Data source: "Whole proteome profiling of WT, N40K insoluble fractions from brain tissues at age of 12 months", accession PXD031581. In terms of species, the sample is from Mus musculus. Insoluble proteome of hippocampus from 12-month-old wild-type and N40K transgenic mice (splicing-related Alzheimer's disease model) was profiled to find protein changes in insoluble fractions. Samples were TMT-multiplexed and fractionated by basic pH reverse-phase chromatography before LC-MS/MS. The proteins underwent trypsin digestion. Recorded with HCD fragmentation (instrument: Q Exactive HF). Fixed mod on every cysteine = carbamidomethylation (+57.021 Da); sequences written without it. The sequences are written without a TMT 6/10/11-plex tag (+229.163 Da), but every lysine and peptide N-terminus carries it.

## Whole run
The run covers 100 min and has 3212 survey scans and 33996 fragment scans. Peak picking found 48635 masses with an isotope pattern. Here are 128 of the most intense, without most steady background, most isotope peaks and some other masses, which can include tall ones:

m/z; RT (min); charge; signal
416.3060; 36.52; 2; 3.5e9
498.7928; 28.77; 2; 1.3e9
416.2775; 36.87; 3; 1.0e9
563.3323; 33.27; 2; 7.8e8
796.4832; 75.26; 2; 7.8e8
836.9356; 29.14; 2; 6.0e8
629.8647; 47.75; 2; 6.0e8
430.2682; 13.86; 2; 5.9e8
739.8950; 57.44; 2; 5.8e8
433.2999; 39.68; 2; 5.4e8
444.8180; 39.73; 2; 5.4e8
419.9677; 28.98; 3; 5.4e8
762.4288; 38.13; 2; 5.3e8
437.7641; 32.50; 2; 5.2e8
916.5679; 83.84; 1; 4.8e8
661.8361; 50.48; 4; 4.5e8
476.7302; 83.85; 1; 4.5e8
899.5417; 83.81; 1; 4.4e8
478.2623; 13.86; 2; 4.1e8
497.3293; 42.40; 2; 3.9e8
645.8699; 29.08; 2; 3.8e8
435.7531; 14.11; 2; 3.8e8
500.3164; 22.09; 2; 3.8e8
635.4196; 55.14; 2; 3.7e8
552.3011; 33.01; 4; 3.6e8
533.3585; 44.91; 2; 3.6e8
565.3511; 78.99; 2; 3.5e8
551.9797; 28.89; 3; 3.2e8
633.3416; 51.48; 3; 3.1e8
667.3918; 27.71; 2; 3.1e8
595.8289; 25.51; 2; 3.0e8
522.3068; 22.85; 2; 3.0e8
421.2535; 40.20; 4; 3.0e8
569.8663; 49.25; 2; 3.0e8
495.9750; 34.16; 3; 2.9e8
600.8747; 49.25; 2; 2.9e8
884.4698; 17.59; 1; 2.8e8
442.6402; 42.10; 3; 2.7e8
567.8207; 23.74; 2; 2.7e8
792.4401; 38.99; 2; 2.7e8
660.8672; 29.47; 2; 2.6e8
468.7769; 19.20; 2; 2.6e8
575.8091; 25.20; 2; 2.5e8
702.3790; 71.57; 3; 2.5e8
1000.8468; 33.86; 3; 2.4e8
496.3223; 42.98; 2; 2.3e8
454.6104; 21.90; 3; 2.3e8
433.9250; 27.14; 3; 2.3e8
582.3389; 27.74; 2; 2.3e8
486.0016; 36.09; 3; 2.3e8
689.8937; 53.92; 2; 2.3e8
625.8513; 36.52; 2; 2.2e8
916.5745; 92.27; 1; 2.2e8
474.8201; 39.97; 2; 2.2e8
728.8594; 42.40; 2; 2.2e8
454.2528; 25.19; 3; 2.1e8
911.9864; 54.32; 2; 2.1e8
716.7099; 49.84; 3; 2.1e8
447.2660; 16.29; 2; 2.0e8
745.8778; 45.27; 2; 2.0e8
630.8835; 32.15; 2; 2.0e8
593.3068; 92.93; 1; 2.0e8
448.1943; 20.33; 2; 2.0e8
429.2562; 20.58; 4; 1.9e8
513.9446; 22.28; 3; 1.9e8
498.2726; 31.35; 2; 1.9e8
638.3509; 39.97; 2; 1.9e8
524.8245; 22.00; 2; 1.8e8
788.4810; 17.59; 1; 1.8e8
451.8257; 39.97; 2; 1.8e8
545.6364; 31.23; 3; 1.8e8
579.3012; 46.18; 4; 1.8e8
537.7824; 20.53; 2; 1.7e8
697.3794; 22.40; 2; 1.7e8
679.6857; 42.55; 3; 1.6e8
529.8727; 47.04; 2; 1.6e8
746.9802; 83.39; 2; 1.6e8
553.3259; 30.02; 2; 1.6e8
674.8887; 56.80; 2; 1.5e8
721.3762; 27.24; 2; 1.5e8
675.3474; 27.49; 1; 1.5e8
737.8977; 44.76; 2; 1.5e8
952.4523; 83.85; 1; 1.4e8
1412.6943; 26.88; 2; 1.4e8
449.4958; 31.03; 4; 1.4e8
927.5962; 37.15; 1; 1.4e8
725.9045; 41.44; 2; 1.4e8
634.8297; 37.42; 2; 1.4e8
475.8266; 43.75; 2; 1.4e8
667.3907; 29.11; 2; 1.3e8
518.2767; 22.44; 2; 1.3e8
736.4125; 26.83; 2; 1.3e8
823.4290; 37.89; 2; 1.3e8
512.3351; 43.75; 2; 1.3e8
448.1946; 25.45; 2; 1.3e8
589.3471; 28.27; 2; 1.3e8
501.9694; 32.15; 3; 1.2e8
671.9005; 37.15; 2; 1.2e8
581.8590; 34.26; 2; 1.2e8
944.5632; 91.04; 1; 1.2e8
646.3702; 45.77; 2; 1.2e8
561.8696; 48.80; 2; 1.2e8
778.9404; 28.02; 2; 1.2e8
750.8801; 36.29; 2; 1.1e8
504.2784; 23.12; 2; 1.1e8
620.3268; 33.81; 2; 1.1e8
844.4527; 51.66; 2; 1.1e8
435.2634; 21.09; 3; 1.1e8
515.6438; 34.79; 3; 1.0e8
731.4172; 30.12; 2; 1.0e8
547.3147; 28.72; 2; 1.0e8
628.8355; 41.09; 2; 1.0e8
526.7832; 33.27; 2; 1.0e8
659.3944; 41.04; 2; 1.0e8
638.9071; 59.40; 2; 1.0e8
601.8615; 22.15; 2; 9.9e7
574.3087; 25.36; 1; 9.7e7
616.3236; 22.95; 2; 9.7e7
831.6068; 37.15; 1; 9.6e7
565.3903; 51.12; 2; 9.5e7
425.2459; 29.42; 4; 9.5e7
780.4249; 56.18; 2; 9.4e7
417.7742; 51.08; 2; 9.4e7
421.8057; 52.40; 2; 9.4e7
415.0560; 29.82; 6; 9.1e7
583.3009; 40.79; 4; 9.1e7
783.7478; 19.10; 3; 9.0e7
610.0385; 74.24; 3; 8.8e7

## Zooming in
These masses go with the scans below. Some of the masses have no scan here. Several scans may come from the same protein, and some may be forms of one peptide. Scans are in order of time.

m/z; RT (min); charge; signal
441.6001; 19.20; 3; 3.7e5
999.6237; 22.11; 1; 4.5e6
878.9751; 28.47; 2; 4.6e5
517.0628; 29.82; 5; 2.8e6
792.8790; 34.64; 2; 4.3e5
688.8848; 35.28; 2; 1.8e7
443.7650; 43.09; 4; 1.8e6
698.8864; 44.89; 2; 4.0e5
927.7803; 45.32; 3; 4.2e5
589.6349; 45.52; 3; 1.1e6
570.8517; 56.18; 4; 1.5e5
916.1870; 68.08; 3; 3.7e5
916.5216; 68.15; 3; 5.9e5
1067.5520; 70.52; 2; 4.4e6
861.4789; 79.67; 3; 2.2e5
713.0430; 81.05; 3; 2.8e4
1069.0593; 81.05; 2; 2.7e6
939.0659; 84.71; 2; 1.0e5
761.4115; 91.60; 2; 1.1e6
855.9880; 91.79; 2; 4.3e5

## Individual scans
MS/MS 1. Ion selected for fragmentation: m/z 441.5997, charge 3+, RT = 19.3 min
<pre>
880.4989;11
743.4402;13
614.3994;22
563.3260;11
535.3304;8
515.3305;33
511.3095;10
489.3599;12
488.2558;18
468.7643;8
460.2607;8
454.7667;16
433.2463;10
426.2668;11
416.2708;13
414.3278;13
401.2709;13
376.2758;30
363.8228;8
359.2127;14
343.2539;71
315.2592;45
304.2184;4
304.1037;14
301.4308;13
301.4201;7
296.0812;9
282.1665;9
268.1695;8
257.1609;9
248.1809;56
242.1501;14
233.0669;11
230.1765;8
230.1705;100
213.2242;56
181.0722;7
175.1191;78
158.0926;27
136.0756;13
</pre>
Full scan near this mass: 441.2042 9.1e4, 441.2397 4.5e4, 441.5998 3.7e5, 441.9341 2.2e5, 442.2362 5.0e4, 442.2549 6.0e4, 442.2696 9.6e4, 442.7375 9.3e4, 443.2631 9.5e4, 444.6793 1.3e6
Marked peaks: 175.1191 = y1, 515.3305 = y5, 614.3994 = y6, 743.4402 = y7, 880.4989 = y8, 433.2463 = b6^2, 468.7643 = b7^2, 158.0926 = y1-17, 257.1609 = y2-17, 426.2668 = b2-17, 563.3260 = b3-17, 282.1665 = b3-17^2, 242.1501 = int GAL, 230.1705 = tag ion
Putative peptide: GRHEVGALVR
Assignment confidence: 0.99

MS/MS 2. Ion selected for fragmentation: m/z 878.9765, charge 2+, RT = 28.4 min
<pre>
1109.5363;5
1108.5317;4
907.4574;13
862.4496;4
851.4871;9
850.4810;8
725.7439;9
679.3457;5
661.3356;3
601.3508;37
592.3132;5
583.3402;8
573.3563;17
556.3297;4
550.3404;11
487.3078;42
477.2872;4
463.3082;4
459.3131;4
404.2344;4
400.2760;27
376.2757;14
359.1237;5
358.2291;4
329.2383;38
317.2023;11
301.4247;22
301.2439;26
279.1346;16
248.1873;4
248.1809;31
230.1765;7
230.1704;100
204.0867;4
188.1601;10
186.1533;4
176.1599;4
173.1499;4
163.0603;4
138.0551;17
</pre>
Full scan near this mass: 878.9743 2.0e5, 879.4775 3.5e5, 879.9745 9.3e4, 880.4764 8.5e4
Marked peaks: 376.2757 = y1, 463.3082 = y2, 550.3404 = y3, 850.4810 = y6, 317.2023 = b1, 404.2344 = b2, 592.3132 = b4, 679.3457 = b5, 907.4574 = b7, 1108.5317 = b9, 661.3356 = b5-18, 477.2872 = a3, 230.1704 = tag ion, 851.4871 = y6 13C, 1109.5363 = b9 13C
Putative peptide: SSTSSIDSNVSSK
Assignment confidence: 0.90

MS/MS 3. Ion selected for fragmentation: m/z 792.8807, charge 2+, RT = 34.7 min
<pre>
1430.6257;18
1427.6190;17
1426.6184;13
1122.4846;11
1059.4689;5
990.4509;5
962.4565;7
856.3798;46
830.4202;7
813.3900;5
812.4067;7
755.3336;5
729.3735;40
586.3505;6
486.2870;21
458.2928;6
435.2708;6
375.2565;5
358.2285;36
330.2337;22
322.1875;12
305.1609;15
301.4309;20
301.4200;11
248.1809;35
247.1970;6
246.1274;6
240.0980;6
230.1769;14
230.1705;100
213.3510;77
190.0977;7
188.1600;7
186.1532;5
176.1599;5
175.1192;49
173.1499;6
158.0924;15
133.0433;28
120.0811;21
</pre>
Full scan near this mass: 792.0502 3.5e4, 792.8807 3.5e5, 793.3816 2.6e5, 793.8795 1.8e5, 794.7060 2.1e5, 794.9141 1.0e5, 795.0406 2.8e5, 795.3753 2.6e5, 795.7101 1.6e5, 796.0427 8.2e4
Marked peaks: 175.1192 = y1, 322.1875 = y2, 435.2708 = y3, 755.3336 = y5, 856.3798 = y6, 358.2285 = b1, 486.2870 = b2, 729.3735 = b4, 830.4202 = b5, 990.4509 = b6, 158.0924 = y1-17, 305.1609 = y2-17, 812.4067 = b5-18, 813.3900 = b5-17, 330.2337 = a1, 458.2928 = a2, 586.3505 = a3, 962.4565 = a6, 120.0811 = Imm-F, 133.0433 = Imm-C(cam), 230.1705 = tag ion
Putative peptide: QQQDTCCLFR
Assignment confidence: 0.99

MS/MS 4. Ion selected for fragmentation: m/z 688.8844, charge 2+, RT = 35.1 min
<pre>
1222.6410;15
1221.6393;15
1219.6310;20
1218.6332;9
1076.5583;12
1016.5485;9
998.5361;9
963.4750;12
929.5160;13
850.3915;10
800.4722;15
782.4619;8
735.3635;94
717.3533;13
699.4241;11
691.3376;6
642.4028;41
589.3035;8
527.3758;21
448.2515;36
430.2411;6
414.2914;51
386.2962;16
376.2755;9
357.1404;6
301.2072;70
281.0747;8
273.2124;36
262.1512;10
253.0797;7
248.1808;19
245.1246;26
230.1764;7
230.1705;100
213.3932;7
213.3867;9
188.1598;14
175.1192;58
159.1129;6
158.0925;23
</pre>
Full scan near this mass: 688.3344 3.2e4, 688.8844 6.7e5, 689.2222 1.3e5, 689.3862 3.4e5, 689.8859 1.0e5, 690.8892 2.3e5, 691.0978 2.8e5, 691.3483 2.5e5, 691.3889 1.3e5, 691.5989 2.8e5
Marked peaks: 175.1192 = y1, 262.1512 = y2, 448.2515 = y4, 735.3635 = y7, 850.3915 = y8, 963.4750 = y9, 1076.5583 = y10, 301.2072 = b1, 414.2914 = b2, 527.3758 = b3, 642.4028 = b4, 699.4241 = b5, 800.4722 = b6, 929.5160 = b7, 1016.5485 = b8, 158.0925 = y1-17, 245.1246 = y2-17, 430.2411 = y4-18, 717.3533 = y7-18, 782.4619 = b6-18, 998.5361 = b8-18, 273.2124 = a1, 386.2962 = a2, 230.1705 = tag ion
Putative peptide: AIIDGTESVSR
Assignment confidence: 0.99

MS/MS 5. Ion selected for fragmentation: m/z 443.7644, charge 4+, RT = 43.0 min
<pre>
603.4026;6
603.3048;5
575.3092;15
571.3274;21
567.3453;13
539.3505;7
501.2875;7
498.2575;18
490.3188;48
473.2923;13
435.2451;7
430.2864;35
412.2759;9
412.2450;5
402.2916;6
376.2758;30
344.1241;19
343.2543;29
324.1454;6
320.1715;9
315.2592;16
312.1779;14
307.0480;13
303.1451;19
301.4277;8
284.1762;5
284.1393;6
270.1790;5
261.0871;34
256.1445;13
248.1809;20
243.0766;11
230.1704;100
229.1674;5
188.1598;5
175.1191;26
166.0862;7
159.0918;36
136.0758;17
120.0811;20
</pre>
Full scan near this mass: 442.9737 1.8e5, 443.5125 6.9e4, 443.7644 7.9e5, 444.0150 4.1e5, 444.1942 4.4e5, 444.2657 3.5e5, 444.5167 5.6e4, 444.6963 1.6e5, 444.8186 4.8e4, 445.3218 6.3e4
Marked peaks: 376.2758 = y1, 490.3188 = y2, 603.4026 = y3, 343.2543 = b1, 430.2864 = b2, 567.3453 = b3, 284.1762 = b3^2, 473.2923 = y2-17, 412.2759 = b2-18, 435.2451 = b5-17^2, 315.2592 = a1, 402.2916 = a2, 539.3505 = a3, 256.1445 = int PW-28, 284.1393 = int PW, 320.1715 = int YR, 603.3048 = int YRPW, 136.0758 = Imm-Y, 159.0918 = Imm-W, 230.1704 = tag ion
Putative peptide: ISHYRPWINK
Assignment confidence: 0.99

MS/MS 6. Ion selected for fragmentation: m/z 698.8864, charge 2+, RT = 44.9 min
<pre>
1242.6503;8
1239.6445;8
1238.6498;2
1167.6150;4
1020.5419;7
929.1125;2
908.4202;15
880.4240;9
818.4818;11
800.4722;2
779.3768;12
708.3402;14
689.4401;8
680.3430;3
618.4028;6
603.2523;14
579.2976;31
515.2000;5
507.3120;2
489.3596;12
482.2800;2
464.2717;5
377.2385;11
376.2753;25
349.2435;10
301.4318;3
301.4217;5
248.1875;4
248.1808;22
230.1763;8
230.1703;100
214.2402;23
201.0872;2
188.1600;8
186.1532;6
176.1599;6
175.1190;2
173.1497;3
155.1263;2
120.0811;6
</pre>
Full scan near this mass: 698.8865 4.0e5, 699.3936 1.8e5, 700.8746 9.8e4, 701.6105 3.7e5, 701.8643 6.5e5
Marked peaks: 376.2753 = y1, 489.3596 = y2, 618.4028 = y3, 689.4401 = y4, 818.4818 = y5, 1020.5419 = y7, 377.2385 = b1, 464.2717 = b2, 579.2976 = b3, 708.3402 = b4, 779.3768 = b5, 908.4202 = b6, 800.4722 = y5-18, 349.2435 = a1, 680.3430 = a4, 880.4240 = a6, 201.0872 = int EA, 120.0811 = Imm-F, 230.1703 = tag ion
Putative peptide: FSDEAELK
Assignment confidence: 0.90

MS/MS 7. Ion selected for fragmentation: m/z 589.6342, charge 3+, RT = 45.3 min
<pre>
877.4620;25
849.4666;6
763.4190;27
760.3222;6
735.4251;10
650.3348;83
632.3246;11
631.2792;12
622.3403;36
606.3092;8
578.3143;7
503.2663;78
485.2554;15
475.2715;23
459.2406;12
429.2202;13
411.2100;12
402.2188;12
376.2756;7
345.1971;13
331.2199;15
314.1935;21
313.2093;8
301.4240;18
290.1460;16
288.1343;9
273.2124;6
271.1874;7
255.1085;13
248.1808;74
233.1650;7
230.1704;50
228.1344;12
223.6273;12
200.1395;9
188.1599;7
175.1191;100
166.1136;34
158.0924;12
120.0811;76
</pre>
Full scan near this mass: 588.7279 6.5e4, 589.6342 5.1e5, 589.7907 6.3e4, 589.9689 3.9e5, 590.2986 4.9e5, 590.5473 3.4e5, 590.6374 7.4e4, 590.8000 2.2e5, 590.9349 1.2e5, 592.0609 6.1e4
Marked peaks: 175.1191 = y1, 331.2199 = y2, 166.1136 = y2^2, 223.6273 = y3^2, 345.1971 = b1, 402.2188 = b2, 503.2663 = b3, 650.3348 = b4, 763.4190 = b5, 877.4620 = b6, 158.0924 = y1-17, 313.2093 = y2-18, 314.1935 = y2-17, 429.2202 = y3-17, 631.2792 = y5-17, 760.3222 = y6-17, 485.2554 = b3-18, 632.3246 = b4-18, 475.2715 = a3, 622.3403 = a4, 735.4251 = a5, 849.4666 = a6, 200.1395 = int LN-28, 228.1344 = int LN, 120.0811 = Imm-F, 230.1704 = tag ion
Putative peptide: DGTFLNLESDDRR
Assignment confidence: 0.99

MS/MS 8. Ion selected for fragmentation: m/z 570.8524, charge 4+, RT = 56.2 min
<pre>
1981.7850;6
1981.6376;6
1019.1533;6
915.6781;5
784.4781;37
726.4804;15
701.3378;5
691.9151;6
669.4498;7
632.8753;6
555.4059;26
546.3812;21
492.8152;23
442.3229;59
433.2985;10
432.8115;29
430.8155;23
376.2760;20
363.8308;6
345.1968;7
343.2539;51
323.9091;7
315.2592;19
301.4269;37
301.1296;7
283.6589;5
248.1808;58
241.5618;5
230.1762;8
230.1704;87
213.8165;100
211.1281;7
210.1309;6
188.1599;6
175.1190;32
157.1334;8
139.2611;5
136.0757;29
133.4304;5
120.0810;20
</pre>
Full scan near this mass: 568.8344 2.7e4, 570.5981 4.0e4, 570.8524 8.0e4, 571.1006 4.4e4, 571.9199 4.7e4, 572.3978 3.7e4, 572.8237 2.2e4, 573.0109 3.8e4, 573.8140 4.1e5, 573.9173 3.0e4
Marked peaks: 175.1190 = y1, 726.4804 = y4, 691.9151 = y9^2, 343.2539 = b1, 442.3229 = b2, 555.4059 = b3, 669.4498 = b4, 784.4781 = b5, 632.8753 = y8-17^2, 315.2592 = a1, 136.0757 = Imm-Y, 230.1704 = tag ion
Putative peptide: LVINDLTYHVRPPKR via the M+1 peak
Assignment confidence: 0.99

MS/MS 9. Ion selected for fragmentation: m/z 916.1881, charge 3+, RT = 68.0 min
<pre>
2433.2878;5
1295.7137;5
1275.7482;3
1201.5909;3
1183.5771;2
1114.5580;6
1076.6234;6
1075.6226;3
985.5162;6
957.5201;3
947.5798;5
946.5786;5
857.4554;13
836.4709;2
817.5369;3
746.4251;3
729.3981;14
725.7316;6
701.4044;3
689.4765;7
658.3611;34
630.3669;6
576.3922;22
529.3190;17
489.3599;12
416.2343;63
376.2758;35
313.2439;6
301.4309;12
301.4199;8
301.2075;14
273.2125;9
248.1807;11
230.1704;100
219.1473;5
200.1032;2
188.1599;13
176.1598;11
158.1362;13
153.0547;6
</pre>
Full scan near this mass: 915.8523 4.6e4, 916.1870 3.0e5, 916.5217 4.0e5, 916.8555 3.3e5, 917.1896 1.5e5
Marked peaks: 376.2758 = y1, 489.3599 = y2, 576.3922 = y3, 689.4765 = y4, 817.5369 = y5, 946.5786 = y6, 1075.6226 = y7, 301.2075 = b1, 416.2343 = b2, 529.3190 = b3, 658.3611 = b4, 729.3981 = b5, 857.4554 = b6, 985.5162 = b7, 1114.5580 = b8, 1201.5909 = b9, 836.4709 = b11^2, 1183.5771 = b9-18, 273.2125 = a1, 630.3669 = a4, 701.4044 = a5, 957.5201 = a7, 200.1032 = int AQ, 230.1704 = tag ion, 947.5798 = y6 13C
Putative peptide: ADLEAQQESLKEEQLSLK
Assignment confidence: 0.99

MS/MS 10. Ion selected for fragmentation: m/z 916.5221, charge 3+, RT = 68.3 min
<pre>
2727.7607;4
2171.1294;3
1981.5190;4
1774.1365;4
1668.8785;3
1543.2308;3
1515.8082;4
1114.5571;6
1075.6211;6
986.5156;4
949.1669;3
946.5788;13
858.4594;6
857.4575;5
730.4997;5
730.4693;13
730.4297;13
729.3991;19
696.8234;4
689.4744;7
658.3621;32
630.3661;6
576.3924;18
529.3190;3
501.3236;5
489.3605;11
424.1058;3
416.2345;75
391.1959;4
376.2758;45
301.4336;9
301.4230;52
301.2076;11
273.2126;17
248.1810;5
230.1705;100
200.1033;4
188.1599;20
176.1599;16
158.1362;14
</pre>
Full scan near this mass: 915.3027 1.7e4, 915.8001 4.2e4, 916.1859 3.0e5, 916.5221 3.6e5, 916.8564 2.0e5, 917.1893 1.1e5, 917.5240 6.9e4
Marked peaks: 376.2758 = y1, 489.3605 = y2, 576.3924 = y3, 689.4744 = y4, 946.5788 = y6, 1075.6211 = y7, 301.2076 = b1, 416.2345 = b2, 529.3190 = b3, 658.3621 = b4, 729.3991 = b5, 857.4575 = b6, 1114.5571 = b8, 273.2126 = a1, 501.3236 = a3, 630.3661 = a4, 200.1033 = int AQ, 230.1705 = tag ion, 858.4594 = b6 13C
Putative peptide: ADLEAQQESLKEEQLSLK via the M+1 peak
Assignment confidence: 0.99

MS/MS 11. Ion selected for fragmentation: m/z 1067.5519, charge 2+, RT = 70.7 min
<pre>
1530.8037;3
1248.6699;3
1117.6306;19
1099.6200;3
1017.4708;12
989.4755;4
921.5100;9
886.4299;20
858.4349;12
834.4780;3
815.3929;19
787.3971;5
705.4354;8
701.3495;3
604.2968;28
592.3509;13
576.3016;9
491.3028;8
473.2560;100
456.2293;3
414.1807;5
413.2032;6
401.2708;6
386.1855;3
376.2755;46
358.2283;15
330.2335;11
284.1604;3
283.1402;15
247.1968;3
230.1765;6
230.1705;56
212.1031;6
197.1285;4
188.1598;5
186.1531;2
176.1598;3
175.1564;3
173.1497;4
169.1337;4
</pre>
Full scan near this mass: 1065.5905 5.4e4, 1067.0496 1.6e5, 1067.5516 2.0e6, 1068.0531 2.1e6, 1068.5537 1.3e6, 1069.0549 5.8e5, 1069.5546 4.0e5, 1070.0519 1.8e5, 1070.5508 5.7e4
Marked peaks: 376.2755 = y1, 491.3028 = y2, 592.3509 = y3, 705.4354 = y4, 834.4780 = y5, 921.5100 = y6, 1117.6306 = y8, 1248.6699 = y9, 1530.8037 = y12, 358.2283 = b1, 473.2560 = b2, 604.2968 = b3, 701.3495 = b4, 815.3929 = b5, 886.4299 = b6, 1017.4708 = b7, 1099.6200 = y8-18, 456.2293 = b2-17, 330.2335 = a1, 576.3016 = a3, 787.3971 = a5, 858.4349 = a6, 989.4755 = a7, 169.1337 = int PV-28, 197.1285 = int PV, 212.1031 = int PN, 283.1402 = int PNA, 284.1604 = int PVS, 413.2032 = int PVSE, 414.1807 = int MPNA, 230.1705 = tag ion
Putative peptide: QDMPNAMPVSELTDK
Assignment confidence: 0.99

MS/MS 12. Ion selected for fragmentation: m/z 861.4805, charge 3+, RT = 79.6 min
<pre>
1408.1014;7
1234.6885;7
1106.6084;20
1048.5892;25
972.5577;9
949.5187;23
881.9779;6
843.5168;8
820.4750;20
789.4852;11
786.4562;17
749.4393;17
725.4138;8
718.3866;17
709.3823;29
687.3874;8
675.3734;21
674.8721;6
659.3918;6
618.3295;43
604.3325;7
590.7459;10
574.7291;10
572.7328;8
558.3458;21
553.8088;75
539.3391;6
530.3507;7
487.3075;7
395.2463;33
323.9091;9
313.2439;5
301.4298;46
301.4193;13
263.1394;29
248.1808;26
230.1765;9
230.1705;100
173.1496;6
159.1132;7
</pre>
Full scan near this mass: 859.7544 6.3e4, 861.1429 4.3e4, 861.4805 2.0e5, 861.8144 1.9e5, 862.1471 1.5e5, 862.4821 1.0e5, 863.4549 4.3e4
Marked peaks: 263.1394 = y2, 749.4393 = y4, 820.4750 = y5, 949.5187 = y6, 1048.5892 = y7, 1234.6885 = y9, 789.4852 = b3, 395.2463 = b3^2, 1106.6084 = b6, 553.8088 = b6^2, 618.3295 = b7^2, 674.8721 = b8^2, 718.3866 = b9^2, 881.9779 = b12^2, 709.3823 = b9-18^2, 487.3075 = int KE, 558.3458 = int EAK, 687.3874 = int EAKE, 230.1705 = tag ion
Putative peptide: SKDTTDELSVVEAKEPF
Assignment confidence: 0.99

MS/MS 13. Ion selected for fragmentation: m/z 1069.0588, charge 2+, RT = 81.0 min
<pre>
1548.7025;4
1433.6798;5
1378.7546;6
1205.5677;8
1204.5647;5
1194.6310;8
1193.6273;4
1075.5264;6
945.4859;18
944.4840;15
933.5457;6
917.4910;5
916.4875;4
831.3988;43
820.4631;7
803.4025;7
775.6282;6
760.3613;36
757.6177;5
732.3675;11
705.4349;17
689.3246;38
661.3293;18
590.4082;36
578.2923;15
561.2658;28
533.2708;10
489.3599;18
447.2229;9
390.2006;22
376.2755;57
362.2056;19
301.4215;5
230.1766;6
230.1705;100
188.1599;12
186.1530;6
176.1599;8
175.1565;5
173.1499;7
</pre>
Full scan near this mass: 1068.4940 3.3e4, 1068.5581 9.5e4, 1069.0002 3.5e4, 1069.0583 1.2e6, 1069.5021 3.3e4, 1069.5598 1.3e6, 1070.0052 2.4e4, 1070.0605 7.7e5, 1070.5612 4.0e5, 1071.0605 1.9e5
Marked peaks: 376.2755 = y1, 489.3599 = y2, 590.4082 = y3, 705.4349 = y4, 820.4631 = y5, 933.5457 = y6, 1193.6273 = y8, 390.2006 = b1, 447.2229 = b2, 561.2658 = b3, 689.3246 = b4, 760.3613 = b5, 831.3988 = b6, 944.4840 = b7, 1075.5264 = b8, 1204.5647 = b9, 362.2056 = a1, 533.2708 = a3, 661.3293 = a4, 732.3675 = a5, 803.4025 = a6, 916.4875 = a7, 230.1705 = tag ion, 945.4859 = b7 13C
Putative peptide: CGNQAAIMELDDTLK
Assignment confidence: 0.99

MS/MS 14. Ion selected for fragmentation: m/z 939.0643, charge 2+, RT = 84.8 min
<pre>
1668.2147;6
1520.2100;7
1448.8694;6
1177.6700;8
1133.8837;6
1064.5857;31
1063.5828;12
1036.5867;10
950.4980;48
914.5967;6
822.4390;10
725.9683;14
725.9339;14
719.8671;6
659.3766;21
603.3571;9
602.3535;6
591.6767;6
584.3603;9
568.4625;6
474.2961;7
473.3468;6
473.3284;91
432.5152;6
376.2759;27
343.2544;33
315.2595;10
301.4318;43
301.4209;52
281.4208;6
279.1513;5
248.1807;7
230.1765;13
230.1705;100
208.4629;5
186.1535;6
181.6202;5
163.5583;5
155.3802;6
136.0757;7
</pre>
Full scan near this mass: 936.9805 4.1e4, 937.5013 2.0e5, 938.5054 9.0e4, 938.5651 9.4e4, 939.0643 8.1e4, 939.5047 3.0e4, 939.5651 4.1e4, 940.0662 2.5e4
Marked peaks: 376.2759 = y1, 473.3284 = y2, 343.2544 = b1, 474.2961 = b2, 602.3535 = b3, 659.3766 = b4, 822.4390 = b5, 950.4980 = b6, 1063.5828 = b7, 584.3603 = y3-17, 315.2595 = a1, 136.0757 = Imm-Y, 230.1705 = tag ion, 603.3571 = b3 13C, 1064.5857 = b7 13C
Putative peptide: LMQGYQIIVQPK via the M+1 peak
Assignment confidence: 0.99

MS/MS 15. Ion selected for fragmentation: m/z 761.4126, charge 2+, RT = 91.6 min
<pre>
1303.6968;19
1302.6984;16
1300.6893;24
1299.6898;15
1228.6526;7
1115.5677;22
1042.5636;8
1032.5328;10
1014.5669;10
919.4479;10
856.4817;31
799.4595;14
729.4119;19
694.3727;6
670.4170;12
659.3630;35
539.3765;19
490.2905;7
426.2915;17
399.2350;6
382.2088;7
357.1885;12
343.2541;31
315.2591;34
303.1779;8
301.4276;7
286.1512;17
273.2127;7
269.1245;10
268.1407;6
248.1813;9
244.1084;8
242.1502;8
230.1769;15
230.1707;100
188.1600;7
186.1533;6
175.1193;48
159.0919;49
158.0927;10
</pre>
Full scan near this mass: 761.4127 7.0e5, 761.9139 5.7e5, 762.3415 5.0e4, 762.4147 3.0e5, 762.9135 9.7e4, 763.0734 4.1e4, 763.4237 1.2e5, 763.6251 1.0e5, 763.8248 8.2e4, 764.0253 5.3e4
Marked peaks: 175.1193 = y1, 303.1779 = y2, 659.3630 = y5, 919.4479 = y7, 1032.5328 = y8, 343.2541 = b1, 490.2905 = b2, 158.0927 = y1-17, 286.1512 = y2-17, 399.2350 = y3-17, 1115.5677 = y9-64, 426.2915 = b2-64, 539.3765 = b3-64, 670.4170 = b4-64, 799.4595 = b5-64, 856.4817 = b6-64, 1042.5636 = b7-64, 315.2591 = a1, 729.4119 = precursor-64^2, 159.0919 = Imm-W, 230.1707 = tag ion
Putative peptide: LM[Oxidation]LMEGWLQR
Assignment confidence: 0.99

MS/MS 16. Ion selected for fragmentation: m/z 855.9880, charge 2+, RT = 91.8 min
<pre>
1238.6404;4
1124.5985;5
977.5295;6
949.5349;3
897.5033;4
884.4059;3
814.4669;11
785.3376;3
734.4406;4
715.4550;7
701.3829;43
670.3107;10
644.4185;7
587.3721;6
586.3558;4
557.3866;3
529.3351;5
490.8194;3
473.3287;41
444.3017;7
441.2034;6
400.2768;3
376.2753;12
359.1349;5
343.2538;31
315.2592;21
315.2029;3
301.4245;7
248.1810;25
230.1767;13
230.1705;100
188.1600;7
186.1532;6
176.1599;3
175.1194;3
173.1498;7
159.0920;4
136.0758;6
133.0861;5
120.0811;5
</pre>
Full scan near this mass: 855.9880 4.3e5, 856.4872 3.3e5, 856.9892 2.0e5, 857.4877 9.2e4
Marked peaks: 376.2753 = y1, 473.3287 = y2, 587.3721 = y3, 734.4406 = y4, 897.5033 = y5, 343.2538 = b1, 529.3351 = b2, 586.3558 = b3, 701.3829 = b4, 814.4669 = b5, 977.5295 = b6, 1124.5985 = b7, 1238.6404 = b8, 315.2592 = a1, 949.5349 = a6, 359.1349 = int WGD, 120.0811 = Imm-F, 136.0758 = Imm-Y, 159.0920 = Imm-W, 230.1705 = tag ion
Putative peptide: LWGDIYFNPK
Assignment confidence: 0.99

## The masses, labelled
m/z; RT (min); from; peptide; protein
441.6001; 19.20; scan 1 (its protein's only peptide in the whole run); GRHEVGALVR; Imp4 (rests on one peptide)
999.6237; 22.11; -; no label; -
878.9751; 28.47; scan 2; SSTSSIDSNVSSK; Nav3
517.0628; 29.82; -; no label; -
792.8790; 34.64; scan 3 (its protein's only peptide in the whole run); QQQDTCCLFR; Nalcn (rests on one peptide)
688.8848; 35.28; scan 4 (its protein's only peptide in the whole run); AIIDGTESVSR; Ptprz1 (rests on one peptide)
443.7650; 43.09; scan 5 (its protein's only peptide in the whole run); ISHYRPWINK; Cma1 (rests on one peptide)
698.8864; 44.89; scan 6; FSDEAELK; Neo1
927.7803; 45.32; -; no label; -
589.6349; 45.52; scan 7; DGTFLNLESDDRR; Neo1
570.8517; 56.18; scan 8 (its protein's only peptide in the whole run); LVINDLTYHVRPPKR via the M+1 peak; Mcu (rests on one peptide)
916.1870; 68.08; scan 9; ADLEAQQESLKEEQLSLK; -
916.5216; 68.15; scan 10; ADLEAQQESLKEEQLSLK via the M+1 peak; -
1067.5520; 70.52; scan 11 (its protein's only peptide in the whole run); QDMPNAMPVSELTDK; Arf5 (rests on one peptide)
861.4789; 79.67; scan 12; SKDTTDELSVVEAKEPF; Gjc3
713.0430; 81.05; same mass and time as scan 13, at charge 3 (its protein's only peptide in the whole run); CGNQAAIMELDDTLK; Ppp2ca (or a close relative) (rests on one peptide)
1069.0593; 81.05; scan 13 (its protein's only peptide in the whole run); CGNQAAIMELDDTLK; Ppp2ca (or a close relative) (rests on one peptide)
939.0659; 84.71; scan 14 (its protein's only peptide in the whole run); LMQGYQIIVQPK via the M+1 peak; Depdc5 (rests on one peptide)
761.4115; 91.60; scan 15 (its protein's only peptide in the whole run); LM[Oxidation]LMEGWLQR; Lamc3 (rests on one peptide)
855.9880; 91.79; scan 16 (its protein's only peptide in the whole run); LWGDIYFNPK; Eftud2 (rests on one peptide)

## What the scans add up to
- Scans 6 and 7: 2 peptides of Neogenin (Neo1, P97798). These scans cover residues 100-112 and 242-249 of its 1492 residues.